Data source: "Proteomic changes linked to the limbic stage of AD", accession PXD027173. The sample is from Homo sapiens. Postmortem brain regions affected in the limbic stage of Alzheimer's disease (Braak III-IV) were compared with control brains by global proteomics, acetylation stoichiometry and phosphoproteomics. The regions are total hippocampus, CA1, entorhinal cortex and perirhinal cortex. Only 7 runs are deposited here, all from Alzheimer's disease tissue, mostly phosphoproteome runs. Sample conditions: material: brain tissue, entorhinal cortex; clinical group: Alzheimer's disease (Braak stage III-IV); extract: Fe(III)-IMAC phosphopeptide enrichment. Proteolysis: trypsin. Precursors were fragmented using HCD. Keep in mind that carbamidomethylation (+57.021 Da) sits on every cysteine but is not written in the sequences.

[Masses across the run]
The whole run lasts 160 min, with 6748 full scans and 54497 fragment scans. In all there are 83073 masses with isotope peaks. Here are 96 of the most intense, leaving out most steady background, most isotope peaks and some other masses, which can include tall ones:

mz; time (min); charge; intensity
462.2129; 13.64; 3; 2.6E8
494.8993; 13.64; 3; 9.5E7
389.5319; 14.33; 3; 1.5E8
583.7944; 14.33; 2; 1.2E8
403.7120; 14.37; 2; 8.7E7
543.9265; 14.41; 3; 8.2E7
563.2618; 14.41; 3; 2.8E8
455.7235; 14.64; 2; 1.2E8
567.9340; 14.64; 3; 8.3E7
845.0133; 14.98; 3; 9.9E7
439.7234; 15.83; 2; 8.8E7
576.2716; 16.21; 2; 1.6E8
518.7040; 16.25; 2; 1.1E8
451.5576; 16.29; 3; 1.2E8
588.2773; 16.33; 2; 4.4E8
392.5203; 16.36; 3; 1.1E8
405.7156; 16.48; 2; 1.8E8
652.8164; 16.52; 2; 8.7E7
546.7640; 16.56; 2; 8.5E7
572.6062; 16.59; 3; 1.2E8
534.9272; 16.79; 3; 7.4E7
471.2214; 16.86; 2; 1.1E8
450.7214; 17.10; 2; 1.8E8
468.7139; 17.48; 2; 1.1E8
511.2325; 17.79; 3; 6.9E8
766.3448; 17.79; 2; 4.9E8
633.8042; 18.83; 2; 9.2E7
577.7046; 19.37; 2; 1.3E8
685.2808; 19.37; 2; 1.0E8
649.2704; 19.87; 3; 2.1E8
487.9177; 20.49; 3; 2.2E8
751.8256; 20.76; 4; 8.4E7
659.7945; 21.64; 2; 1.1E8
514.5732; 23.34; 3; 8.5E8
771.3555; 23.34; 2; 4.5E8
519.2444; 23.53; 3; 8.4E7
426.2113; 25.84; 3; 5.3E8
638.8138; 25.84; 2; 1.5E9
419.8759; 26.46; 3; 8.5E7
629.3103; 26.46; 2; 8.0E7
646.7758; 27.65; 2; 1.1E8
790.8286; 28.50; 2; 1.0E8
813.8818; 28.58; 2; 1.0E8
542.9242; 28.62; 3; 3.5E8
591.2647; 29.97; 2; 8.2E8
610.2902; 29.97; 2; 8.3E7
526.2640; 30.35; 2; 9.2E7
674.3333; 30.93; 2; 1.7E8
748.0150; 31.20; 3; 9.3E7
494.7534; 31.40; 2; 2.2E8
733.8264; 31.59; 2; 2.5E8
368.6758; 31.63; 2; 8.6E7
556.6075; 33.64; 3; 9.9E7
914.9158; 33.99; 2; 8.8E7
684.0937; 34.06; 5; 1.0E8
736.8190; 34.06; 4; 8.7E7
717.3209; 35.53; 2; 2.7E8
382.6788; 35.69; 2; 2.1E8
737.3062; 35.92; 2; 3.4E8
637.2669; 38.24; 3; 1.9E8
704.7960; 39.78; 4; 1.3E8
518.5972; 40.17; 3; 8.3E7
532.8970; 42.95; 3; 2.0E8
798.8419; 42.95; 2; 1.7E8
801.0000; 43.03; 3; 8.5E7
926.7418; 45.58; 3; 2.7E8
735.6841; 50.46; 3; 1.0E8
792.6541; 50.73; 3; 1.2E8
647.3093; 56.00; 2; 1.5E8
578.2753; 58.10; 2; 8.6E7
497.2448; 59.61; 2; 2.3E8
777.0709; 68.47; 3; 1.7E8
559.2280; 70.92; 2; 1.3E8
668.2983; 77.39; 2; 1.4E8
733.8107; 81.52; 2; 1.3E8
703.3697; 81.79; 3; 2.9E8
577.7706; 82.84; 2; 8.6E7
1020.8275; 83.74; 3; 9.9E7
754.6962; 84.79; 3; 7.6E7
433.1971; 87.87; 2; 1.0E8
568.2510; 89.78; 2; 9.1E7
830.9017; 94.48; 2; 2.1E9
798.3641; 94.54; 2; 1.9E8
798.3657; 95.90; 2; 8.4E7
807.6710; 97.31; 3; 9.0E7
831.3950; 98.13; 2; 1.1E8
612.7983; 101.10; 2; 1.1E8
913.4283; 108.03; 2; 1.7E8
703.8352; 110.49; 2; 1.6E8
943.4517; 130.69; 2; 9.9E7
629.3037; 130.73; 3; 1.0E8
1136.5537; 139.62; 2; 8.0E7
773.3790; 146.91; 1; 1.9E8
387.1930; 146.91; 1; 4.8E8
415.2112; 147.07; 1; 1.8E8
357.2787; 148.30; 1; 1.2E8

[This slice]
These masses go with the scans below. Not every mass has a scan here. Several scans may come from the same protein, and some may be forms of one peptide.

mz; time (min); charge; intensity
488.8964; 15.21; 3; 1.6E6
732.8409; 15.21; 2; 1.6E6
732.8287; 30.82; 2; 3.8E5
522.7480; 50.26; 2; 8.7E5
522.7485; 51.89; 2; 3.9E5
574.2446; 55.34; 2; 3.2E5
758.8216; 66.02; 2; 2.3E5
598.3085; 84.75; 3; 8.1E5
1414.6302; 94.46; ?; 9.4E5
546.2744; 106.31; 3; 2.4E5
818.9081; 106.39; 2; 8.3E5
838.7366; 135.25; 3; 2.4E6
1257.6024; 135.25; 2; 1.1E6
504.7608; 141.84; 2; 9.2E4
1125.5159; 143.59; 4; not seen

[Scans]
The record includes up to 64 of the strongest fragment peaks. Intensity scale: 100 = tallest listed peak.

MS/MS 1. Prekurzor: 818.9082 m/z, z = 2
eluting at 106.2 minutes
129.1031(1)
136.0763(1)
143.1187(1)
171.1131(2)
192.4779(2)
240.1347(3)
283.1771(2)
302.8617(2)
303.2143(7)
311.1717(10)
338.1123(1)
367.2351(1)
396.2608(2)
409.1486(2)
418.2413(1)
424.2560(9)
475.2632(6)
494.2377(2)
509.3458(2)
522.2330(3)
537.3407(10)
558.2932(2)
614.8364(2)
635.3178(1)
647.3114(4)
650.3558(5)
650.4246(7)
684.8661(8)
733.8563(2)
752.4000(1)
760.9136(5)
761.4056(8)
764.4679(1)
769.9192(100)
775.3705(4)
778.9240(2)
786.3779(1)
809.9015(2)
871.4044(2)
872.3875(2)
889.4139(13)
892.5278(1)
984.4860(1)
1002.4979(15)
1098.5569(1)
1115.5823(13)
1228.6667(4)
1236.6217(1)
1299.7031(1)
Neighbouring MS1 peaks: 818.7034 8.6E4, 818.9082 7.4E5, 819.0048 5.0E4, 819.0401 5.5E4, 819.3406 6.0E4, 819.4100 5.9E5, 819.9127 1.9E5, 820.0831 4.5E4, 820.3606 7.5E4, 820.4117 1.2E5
Identified fragments: 303.2143 = y2, 418.2413 = y3, 475.2632 = y4, 647.3114 = y6, 775.3705 = y7, 889.4139 = y8, 1002.4979 = y9, 1115.5823 = y10, 558.2932 = y10++, 1228.6667 = y11, 614.8364 = y11++, 1299.7031 = y12, 650.3558 = y12++, 733.8563 = y13++, 171.1131 = b2, 338.1123 = b3, 409.1486 = b4, 522.2330 = b5, 635.3178 = b6, 129.1031 = y1-H2O, 871.4044 = y8-H2O, 872.3875 = y8-NH3, 984.4860 = y9-H2O, 1098.5569 = y10-NH3, 684.8661 = y13-H3PO4++, 240.1347 = b3-H3PO4, 311.1717 = b4-H3PO4, 424.2560 = b5-H3PO4, 537.3407 = b6-H3PO4, 650.4246 = b7-H3PO4, 764.4679 = b8-H3PO4, 892.5278 = b9-H3PO4, 1236.6217 = b13-H3PO4, 143.1187 = a2, 494.2377 = a5, 769.9192 = precursor-H3PO4++, 809.9015 = precursor-H2O++
Proposed peptide: GIS(+79.97)ALLLNQGDGDRK (prob. 99%)
Protein: Sodium/calcium exchanger 2 (SLC8A2, Q9UPR5)

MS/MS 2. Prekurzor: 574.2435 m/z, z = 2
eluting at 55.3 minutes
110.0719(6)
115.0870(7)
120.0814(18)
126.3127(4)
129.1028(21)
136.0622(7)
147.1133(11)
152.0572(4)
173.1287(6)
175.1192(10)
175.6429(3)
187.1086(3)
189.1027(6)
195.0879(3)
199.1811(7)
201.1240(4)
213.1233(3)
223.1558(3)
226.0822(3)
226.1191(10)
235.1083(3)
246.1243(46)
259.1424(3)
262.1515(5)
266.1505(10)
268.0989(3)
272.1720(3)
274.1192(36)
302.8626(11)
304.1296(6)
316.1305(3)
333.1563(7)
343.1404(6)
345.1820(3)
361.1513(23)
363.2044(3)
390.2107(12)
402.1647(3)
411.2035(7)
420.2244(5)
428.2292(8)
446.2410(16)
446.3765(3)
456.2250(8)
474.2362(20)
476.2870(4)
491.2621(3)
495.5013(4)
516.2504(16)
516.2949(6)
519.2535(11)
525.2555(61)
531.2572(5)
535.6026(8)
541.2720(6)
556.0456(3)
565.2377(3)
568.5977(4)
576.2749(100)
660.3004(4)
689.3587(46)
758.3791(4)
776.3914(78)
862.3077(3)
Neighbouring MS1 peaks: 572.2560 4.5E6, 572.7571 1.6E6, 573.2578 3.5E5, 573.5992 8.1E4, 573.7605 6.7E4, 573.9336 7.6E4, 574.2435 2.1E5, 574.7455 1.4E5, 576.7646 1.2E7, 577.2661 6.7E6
Identified fragments: 175.1192 = y1, 262.1515 = y2, 390.2107 = y3, 519.2535 = y4, 576.2749 = y5, 689.3587 = y6, 345.1820 = y6++, 776.3914 = y7, 758.3791 = y7-H2O, 274.1192 = b3-H3PO4, 361.1513 = b4-H3PO4, 474.2362 = b5-H3PO4, 531.2572 = b6-H3PO4, 660.3004 = b7-H3PO4, 525.2555 = precursor-H3PO4++, 565.2377 = precursor-H2O++, 173.1287 = internal-SL-CO, 201.1240 = internal-SL, 235.1083 = internal-FS, 402.1647 = internal-GEQS, 120.0814 = F immonium
Proposed peptide: GS(+79.97)FSLGEQSR (prob. 99%)
Protein: DDB1- and CUL4-associated factor 11 (DCAF11, Q8TEB1)

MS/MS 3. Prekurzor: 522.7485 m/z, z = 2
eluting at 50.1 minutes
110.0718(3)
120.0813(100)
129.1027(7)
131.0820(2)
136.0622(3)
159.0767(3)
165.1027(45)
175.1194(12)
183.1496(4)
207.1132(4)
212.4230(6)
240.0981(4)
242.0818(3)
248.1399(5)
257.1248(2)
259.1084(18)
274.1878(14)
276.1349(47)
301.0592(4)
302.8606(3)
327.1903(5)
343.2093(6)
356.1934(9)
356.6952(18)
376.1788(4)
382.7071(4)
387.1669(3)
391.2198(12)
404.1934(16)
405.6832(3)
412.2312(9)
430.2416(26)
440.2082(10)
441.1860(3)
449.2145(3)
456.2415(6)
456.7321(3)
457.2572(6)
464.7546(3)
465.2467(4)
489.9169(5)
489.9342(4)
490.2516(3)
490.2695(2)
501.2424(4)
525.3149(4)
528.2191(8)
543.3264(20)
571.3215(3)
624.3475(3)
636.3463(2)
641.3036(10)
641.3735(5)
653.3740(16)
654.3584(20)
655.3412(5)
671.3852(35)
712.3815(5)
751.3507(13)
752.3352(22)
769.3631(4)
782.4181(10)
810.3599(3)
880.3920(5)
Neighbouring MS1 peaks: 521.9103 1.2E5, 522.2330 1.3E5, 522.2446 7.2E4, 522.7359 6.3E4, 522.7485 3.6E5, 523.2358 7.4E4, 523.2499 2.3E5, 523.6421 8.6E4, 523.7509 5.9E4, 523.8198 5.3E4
Identified fragments: 175.1194 = y1, 274.1878 = y2, 441.1860 = y3, 528.2191 = y4, 641.3036 = y5, 769.3631 = y6, 449.2145 = y7++, 276.1349 = b2, 404.1934 = b3, 343.2093 = y3-H3PO4, 430.2416 = y4-H3PO4, 543.3264 = y5-H3PO4, 671.3852 = y6-H3PO4, 751.3507 = y6-H2O, 752.3352 = y6-NH3, 376.1788 = y6-H2O++, 880.3920 = y7-NH3, 440.2082 = y7-H2O++, 259.1084 = b2-NH3, 387.1669 = b3-NH3, 248.1399 = a2, 257.1248 = internal-QQ, 120.0813 = F immonium
Proposed peptide: FQQISS(+79.97)VR (prob. 99%)
Protein: Synaptogyrin-3 (SYNGR3, O43761)

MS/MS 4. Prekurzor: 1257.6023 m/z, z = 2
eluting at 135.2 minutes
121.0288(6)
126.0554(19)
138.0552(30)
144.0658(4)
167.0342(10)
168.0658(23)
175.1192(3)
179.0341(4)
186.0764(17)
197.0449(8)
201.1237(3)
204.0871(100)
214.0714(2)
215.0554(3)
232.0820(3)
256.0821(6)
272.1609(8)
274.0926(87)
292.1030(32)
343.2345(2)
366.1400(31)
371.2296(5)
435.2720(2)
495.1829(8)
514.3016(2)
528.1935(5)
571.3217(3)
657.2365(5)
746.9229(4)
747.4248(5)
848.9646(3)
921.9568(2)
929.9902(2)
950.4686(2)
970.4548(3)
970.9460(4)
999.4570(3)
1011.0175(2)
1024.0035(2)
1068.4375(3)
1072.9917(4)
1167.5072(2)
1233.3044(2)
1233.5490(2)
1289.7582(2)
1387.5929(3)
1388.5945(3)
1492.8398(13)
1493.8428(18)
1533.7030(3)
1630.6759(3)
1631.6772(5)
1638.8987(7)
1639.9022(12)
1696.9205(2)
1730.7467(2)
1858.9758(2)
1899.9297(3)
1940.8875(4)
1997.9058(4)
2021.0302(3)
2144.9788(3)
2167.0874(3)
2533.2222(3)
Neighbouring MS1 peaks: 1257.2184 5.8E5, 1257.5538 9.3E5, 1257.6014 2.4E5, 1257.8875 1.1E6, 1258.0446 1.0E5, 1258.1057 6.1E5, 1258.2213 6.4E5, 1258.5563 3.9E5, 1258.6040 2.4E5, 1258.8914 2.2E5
Identified fragments: 175.1192 = y1, 514.3016 = y4, 571.3217 = y5, 1068.4375 = y9, 1167.5072 = y10, 1387.5929 = y12, 1630.6759 = y14, 201.1237 = b2, 272.1609 = b3, 371.2296 = b4, 343.2345 = a4, 1388.5945 = y12 isotope, 1631.6772 = y14 isotope
Proposed peptide: SIAVFGPIVNEGYVNTDS(+79.97)GPELR (prob. 60%); alternatively SIAVFGPIVNEGYVNT(+79.97)DSGPELR (prob. 30%)
The peaks do not settle the modification site.
Protein: Synaptogyrin-3 (SYNGR3, O43761)

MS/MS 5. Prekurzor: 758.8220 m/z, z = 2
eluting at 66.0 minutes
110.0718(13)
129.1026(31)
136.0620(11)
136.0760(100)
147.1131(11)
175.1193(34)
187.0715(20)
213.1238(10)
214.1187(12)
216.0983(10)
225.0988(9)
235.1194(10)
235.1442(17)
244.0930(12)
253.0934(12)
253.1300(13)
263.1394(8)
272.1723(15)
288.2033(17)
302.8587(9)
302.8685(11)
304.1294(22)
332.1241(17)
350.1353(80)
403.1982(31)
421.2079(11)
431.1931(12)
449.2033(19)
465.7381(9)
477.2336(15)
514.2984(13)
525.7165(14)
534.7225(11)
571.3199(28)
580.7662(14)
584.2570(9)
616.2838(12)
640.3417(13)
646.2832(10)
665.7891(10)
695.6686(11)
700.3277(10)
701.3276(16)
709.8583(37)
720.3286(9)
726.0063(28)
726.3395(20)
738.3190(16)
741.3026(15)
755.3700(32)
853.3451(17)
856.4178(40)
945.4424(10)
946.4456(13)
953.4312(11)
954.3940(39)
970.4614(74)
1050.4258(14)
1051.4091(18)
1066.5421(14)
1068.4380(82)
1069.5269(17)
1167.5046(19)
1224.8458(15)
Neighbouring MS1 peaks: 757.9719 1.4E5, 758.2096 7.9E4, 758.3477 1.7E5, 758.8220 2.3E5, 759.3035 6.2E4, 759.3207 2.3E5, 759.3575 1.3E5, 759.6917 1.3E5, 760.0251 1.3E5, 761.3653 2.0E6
Identified fragments: 175.1193 = y1, 288.2033 = y2, 514.2984 = y4, 571.3199 = y5, 738.3190 = y6, 853.3451 = y7, 954.3940 = y8, 1068.4380 = y9, 534.7225 = y9++, 1167.5046 = y10, 584.2570 = y10++, 665.7891 = y11++, 187.0715 = b2, 350.1353 = b3, 449.2033 = b4, 640.3417 = y6-H3PO4, 755.3700 = y7-H3PO4, 856.4178 = y8-H3PO4, 970.4614 = y9-H3PO4, 1050.4258 = y9-H2O, 1051.4091 = y9-NH3, 525.7165 = y9-H2O++, 1069.5269 = y10-H3PO4, 332.1241 = b3-H2O, 431.1931 = b4-H2O, 646.2832 = b6-H2O, 421.2079 = a4, 214.1187 = internal-VN, 216.0983 = internal-NT, 235.1442 = internal-YV-CO, 263.1394 = internal-YV, 136.0760 = Y immonium
Proposed peptide: EGYVNTDS(+79.97)GPELR (prob. 99%)
Protein: Synaptogyrin-3 (SYNGR3, O43761)

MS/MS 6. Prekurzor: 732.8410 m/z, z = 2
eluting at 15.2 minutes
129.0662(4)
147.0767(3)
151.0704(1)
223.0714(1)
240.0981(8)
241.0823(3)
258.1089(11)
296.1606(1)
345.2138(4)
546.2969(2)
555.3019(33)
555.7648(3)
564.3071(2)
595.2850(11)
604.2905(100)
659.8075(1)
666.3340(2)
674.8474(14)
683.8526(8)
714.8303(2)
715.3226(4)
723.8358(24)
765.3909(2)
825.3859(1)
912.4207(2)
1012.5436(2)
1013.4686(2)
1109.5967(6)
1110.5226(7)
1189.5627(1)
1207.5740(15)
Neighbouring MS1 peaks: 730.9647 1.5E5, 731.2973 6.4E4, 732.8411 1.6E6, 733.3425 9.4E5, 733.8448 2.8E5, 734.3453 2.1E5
Identified fragments: 345.2138 = y3, 825.3859 = y7, 912.4207 = y8, 1013.4686 = y9, 1110.5226 = y10, 555.7648 = y10++, 1207.5740 = y11, 604.2905 = y11++, 258.1089 = b2, 1012.5436 = y10-H3PO4, 1109.5967 = y11-H3PO4, 1189.5627 = y11-H2O, 555.3019 = y11-H3PO4++, 595.2850 = y11-H2O++, 659.8075 = y12-NH3++, 240.0981 = b2-H2O, 241.0823 = b2-NH3, 683.8526 = precursor-H3PO4++, 723.8358 = precursor-H2O++, 296.1606 = internal-PPT
Proposed peptide: EQPPTSGKQS(+79.97)PTK (prob. 95%)
Protein: Nitric oxide synthase 1 (NOS1, P29475)

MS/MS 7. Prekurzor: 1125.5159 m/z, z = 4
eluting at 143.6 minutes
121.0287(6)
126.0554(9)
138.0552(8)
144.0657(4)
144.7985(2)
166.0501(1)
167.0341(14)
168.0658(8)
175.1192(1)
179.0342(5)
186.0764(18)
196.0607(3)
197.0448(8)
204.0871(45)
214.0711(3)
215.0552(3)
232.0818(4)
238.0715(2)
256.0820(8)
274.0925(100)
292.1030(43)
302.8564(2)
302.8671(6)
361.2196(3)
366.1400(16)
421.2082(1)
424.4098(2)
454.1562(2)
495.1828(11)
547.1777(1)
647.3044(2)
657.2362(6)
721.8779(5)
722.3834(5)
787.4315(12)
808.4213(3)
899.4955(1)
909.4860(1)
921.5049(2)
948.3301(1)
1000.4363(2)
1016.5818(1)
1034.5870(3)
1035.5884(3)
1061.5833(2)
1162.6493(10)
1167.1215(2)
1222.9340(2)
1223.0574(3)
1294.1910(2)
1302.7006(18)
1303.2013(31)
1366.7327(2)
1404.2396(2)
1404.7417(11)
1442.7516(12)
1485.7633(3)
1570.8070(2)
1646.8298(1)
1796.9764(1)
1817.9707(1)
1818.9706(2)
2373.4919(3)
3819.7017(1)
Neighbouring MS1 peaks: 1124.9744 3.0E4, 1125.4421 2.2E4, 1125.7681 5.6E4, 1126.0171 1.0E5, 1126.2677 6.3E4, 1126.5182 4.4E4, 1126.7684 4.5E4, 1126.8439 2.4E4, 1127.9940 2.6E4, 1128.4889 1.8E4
Identified fragments: no ion series assigned
Proposed peptide: unassigned

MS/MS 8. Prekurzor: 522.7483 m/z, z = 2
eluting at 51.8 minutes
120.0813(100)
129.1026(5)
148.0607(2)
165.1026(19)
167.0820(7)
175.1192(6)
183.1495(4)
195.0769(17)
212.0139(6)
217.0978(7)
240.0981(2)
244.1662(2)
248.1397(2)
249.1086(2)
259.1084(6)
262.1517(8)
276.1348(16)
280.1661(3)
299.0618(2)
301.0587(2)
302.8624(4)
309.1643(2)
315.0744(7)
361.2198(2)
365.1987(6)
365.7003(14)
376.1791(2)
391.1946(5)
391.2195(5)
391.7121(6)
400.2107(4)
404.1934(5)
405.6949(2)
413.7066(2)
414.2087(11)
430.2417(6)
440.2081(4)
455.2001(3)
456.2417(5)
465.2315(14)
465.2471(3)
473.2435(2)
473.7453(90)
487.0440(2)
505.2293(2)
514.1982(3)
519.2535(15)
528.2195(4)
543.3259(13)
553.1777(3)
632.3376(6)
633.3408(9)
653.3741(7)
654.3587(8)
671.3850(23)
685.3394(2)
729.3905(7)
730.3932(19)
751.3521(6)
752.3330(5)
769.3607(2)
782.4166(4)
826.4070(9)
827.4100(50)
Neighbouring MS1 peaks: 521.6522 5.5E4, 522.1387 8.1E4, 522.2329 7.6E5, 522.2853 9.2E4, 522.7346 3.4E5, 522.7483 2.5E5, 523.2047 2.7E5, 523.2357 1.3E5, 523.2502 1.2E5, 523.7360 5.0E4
The same precursor as scan 3, but 2 min later. A modification may sit on another residue here, which would move the fragments between the two sites. The peaks in common include that scan's b2, b3, y1, y4 and y6.
Identified fragments: 175.1192 = y1, 361.2198 = y3, 528.2195 = y4, 769.3607 = y6, 276.1348 = b2, 404.1934 = b3, 430.2417 = y4-H3PO4, 543.3259 = y5-H3PO4, 671.3850 = y6-H3PO4, 751.3521 = y6-H2O, 752.3330 = y6-NH3, 376.1791 = y6-H2O++, 440.2081 = y7-H2O++, 259.1084 = b2-NH3, 248.1397 = a2, 120.0813 = F immonium
Proposed peptide: FQQIS(+79.97)SVR (prob. 95%)
Protein: Synaptogyrin-3 (SYNGR3, O43761)

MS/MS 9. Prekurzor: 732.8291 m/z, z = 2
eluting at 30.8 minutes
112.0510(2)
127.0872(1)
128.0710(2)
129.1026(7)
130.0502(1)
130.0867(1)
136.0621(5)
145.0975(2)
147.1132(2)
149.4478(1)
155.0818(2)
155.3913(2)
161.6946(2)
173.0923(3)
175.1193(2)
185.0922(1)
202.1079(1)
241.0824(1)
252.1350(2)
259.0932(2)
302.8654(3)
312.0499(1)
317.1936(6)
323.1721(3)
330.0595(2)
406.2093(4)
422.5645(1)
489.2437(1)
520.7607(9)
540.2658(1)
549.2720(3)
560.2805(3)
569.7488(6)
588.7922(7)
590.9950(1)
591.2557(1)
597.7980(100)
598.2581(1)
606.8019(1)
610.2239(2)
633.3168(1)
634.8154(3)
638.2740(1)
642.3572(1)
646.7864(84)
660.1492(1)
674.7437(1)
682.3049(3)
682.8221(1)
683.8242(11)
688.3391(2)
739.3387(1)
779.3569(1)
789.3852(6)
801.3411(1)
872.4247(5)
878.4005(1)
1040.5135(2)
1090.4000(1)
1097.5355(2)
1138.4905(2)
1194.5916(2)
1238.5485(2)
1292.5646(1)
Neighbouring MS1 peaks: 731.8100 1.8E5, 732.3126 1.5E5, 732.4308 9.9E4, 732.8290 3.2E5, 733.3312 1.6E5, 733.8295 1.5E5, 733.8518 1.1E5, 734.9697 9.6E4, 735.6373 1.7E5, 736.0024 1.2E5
Identified fragments: 175.1193 = y1, 317.1936 = y3, 489.2437 = y5, 560.2805 = y6, 688.3391 = y7, 789.3852 = y8, 1138.4905 = y11, 569.7488 = y11++, 598.2581 = y12++, 1292.5646 = y13, 646.7864 = y13++, 682.3049 = y14++, 173.0923 = b2, 872.4247 = y9-H3PO4, 1040.5135 = y11-H3PO4, 520.7607 = y11-H3PO4++, 1097.5355 = y12-H3PO4, 549.2720 = y12-H3PO4++, 1194.5916 = y13-H3PO4, 597.7980 = y13-H3PO4++, 638.2740 = y13-NH3++, 633.3168 = y14-H3PO4++, 155.0818 = b2-H2O, 252.1350 = b3-H2O, 406.2093 = b5-H2O, 145.0975 = a2, 323.1721 = internal-APGP
Proposed peptide: TAPGPAT(+79.97)TQAGDAAR (prob. 98%)
Protein: Synaptogyrin-3 (SYNGR3, O43761)

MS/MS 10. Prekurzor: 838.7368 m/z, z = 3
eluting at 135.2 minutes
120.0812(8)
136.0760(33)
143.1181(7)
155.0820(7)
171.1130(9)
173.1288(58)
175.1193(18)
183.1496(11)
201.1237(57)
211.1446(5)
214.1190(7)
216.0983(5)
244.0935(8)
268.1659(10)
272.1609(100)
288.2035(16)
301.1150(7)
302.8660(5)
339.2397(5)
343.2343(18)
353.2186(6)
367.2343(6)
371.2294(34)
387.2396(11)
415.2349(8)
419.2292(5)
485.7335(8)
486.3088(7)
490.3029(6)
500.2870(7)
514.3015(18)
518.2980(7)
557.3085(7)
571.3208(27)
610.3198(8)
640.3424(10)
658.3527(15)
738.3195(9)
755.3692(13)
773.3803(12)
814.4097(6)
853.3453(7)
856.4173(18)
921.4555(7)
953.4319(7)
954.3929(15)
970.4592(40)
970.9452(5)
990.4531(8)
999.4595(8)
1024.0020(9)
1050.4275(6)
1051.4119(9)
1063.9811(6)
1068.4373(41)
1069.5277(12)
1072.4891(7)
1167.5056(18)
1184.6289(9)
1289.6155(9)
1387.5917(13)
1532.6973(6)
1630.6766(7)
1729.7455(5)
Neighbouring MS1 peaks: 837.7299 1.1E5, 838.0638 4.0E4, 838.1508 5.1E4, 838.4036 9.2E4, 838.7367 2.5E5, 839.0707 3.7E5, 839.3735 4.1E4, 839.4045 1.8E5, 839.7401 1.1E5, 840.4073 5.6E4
Compared with scan 5, the neutral mass is about 997.56 Da heavier. Shared peaks include that scan's y2, y4, y5, y6, y7, y8, y9 and y10. Moved by the same mass: that scan's b2 to 1184.6289 (b12 here).
Identified fragments: 175.1193 = y1, 288.2035 = y2, 514.3015 = y4, 571.3208 = y5, 738.3195 = y6, 853.3453 = y7, 954.3929 = y8, 1068.4373 = y9, 1167.5056 = y10, 1387.5917 = y12, 1630.6766 = y14, 1729.7455 = y15, 1072.4891 = y19++, 201.1237 = b2, 272.1609 = b3, 371.2294 = b4, 518.2980 = b5, 1184.6289 = b12, 640.3424 = y6-H3PO4, 755.3692 = y7-H3PO4, 856.4173 = y8-H3PO4, 1050.4275 = y9-H2O, 1051.4119 = y9-NH3, 485.7335 = y9-H3PO4++, 1069.5277 = y10-H3PO4, 1289.6155 = y12-H3PO4, 1532.6973 = y14-H3PO4, 921.4555 = y17-H3PO4++, 1063.9811 = y19-NH3++, 353.2186 = b4-H2O, 500.2870 = b5-H2O, 557.3085 = b6-H2O, 173.1288 = a2, 343.2343 = a4, 490.3029 = a5, 143.1181 = internal-AV-CO, 155.0820 = internal-GP, 171.1130 = internal-AV, 183.1496 = internal-PI-CO, 211.1446 = internal-PI, 214.1190 = internal-VN, 216.0983 = internal-NT, 244.0935 = internal-NE, 268.1659 = internal-GPI, 301.1150 = internal-NEG, 367.2343 = internal-GPIV, 415.2349 = internal-FGPI, 610.3198 = internal-PIVNEG, 120.0812 = F immonium, 136.0760 = Y immonium
Proposed peptide: SIAVFGPIVNEGYVNTDS(+79.97)GPELR (prob. 95%)
Protein: Synaptogyrin-3 (SYNGR3, O43761)

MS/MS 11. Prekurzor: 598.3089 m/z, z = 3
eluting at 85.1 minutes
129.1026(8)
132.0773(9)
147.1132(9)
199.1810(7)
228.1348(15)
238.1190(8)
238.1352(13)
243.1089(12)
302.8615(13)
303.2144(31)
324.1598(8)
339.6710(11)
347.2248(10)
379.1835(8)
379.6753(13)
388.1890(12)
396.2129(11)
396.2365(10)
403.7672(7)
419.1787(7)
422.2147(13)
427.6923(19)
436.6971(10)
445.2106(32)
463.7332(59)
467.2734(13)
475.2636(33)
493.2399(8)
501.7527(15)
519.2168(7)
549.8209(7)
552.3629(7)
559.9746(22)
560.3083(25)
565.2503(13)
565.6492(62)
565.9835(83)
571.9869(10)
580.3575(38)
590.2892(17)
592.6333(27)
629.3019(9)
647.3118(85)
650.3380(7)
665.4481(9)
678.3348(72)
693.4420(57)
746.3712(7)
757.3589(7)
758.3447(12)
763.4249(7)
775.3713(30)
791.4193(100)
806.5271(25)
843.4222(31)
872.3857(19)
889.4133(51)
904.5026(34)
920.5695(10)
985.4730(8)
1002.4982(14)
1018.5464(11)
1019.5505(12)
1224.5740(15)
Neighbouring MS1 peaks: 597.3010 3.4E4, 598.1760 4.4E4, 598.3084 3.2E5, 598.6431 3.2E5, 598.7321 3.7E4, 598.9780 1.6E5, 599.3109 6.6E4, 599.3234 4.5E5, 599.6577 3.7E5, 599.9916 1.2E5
Relative to scan 1, the neutral mass is about 156.10 Da heavier. Recurring here: that scan's y2, y4, y6, y7, y8 and y9. Shifted by that mass: scan 1's b4 to 565.2503 (b5 here), b5 to 678.3348 (b6 here), b6 to 791.4193 (b7 here).
Identified fragments: 147.1132 = y1, 303.2144 = y2, 475.2636 = y4, 238.1352 = y4++, 590.2892 = y5, 647.3118 = y6, 324.1598 = y6++, 775.3713 = y7, 388.1890 = y7++, 889.4133 = y8, 445.2106 = y8++, 1002.4982 = y9, 501.7527 = y9++, 565.2503 = b5, 678.3348 = b6, 339.6710 = b6++, 791.4193 = b7, 396.2129 = b7++, 904.5026 = b8, 1018.5464 = b9, 129.1026 = y1-H2O, 629.3019 = y6-H2O, 757.3589 = y7-H2O, 758.3447 = y7-NH3, 379.1835 = y7-H2O++, 379.6753 = y7-NH3++, 872.3857 = y8-NH3, 436.6971 = y8-NH3++, 985.4730 = y9-NH3, 493.2399 = y9-NH3++, 396.2365 = b4-H3PO4, 467.2734 = b5-H3PO4, 580.3575 = b6-H3PO4, 693.4420 = b7-H3PO4, 347.2248 = b7-H3PO4++, 806.5271 = b8-H3PO4, 403.7672 = b8-H3PO4++, 920.5695 = b9-H3PO4, 650.3380 = a6, 763.4249 = a7, 565.6492 = precursor-H3PO4+++, 592.6333 = precursor-NH3+++, 228.1348 = internal-LN, 243.1089 = internal-NQ, 565.9835 = precursor-H3PO4+++ isotope, 1019.5505 = b9 isotope
Proposed peptide: RGIS(+79.97)ALLLNQGDGDRK (prob. 99%)
Protein: Sodium/calcium exchanger 2 (SLC8A2, Q9UPR5)

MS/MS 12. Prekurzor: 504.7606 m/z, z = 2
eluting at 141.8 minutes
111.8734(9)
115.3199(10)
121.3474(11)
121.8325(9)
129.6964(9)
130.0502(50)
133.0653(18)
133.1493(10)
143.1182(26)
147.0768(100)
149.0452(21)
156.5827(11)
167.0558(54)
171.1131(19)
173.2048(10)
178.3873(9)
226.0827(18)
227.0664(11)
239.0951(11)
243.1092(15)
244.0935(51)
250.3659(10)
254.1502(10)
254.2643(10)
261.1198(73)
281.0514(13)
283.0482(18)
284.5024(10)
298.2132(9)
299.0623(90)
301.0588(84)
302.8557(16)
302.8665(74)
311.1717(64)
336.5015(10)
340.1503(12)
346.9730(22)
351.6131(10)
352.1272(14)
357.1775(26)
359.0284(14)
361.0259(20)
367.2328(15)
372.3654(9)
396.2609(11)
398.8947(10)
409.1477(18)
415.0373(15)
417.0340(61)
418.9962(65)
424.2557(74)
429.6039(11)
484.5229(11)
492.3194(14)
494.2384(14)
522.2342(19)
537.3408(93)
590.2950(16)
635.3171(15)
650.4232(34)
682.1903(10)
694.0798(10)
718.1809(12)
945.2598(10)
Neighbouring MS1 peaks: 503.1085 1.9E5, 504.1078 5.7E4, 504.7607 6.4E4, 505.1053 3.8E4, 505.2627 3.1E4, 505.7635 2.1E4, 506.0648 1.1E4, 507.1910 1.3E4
Compared with scan 1, this peptide measures about 628.30 Da lighter. Recurring here: scan 1's b2, b4, b5 and b6. Moved by the same mass: that scan's y7 to 147.0768 (y1 here), y8 to 261.1198 (y2 here).
Identified fragments: 147.0768 = y1, 261.1198 = y2, 171.1131 = b2, 409.1477 = b4, 522.2342 = b5, 635.3171 = b6, 130.0502 = y1-NH3, 243.1092 = y2-H2O, 244.0935 = y2-NH3, 357.1775 = y3-NH3, 311.1717 = b4-H3PO4, 424.2557 = b5-H3PO4, 537.3408 = b6-H3PO4, 650.4232 = b7-H3PO4, 143.1182 = a2, 494.2384 = a5, 298.2132 = internal-ALL, 352.1272 = internal-IS(+79.97)A
Proposed peptide: GIS(+79.97)ALLLNQ (prob. 99%)
Protein: Sodium/calcium exchanger 2 (SLC8A2, Q9UPR5)

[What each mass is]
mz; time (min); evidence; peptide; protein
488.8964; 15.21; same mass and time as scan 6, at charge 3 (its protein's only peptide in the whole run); EQPPTSGKQS(+79.97)PTK; NOS1 (rests on one peptide)
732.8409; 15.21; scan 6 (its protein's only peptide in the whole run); EQPPTSGKQS(+79.97)PTK; NOS1 (rests on one peptide)
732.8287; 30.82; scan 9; TAPGPAT(+79.97)TQAGDAAR; SYNGR3
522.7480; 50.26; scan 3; FQQISS(+79.97)VR; SYNGR3
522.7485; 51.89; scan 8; FQQIS(+79.97)SVR; SYNGR3
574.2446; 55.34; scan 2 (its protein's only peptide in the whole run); GS(+79.97)FSLGEQSR; DCAF11 (rests on one peptide)
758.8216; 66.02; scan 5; EGYVNTDS(+79.97)GPELR; SYNGR3
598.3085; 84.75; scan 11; RGIS(+79.97)ALLLNQGDGDRK; SLC8A2
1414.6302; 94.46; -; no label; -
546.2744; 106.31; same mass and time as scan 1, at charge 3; GIS(+79.97)ALLLNQGDGDRK; SLC8A2
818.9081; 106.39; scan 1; GIS(+79.97)ALLLNQGDGDRK; SLC8A2
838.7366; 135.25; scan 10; SIAVFGPIVNEGYVNTDS(+79.97)GPELR; SYNGR3
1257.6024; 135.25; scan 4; SIAVFGPIVNEGYVNTDS(+79.97)GPELR (site uncertain); SYNGR3
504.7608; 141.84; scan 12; GIS(+79.97)ALLLNQ; SLC8A2
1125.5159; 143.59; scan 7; no label; -

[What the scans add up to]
- Scans 1, 11 and 12: 3 peptides of Sodium/calcium exchanger 2 (SLC8A2, Q9UPR5). These scans cover residues 619-634 of its 921 residues.
- Scans 3, 4, 5, 8, 9 and 10: 4 peptides of Synaptogyrin-3 (SYNGR3, O43761). These scans cover residues 36-58, 92-99 and 133-147 of its 229 residues.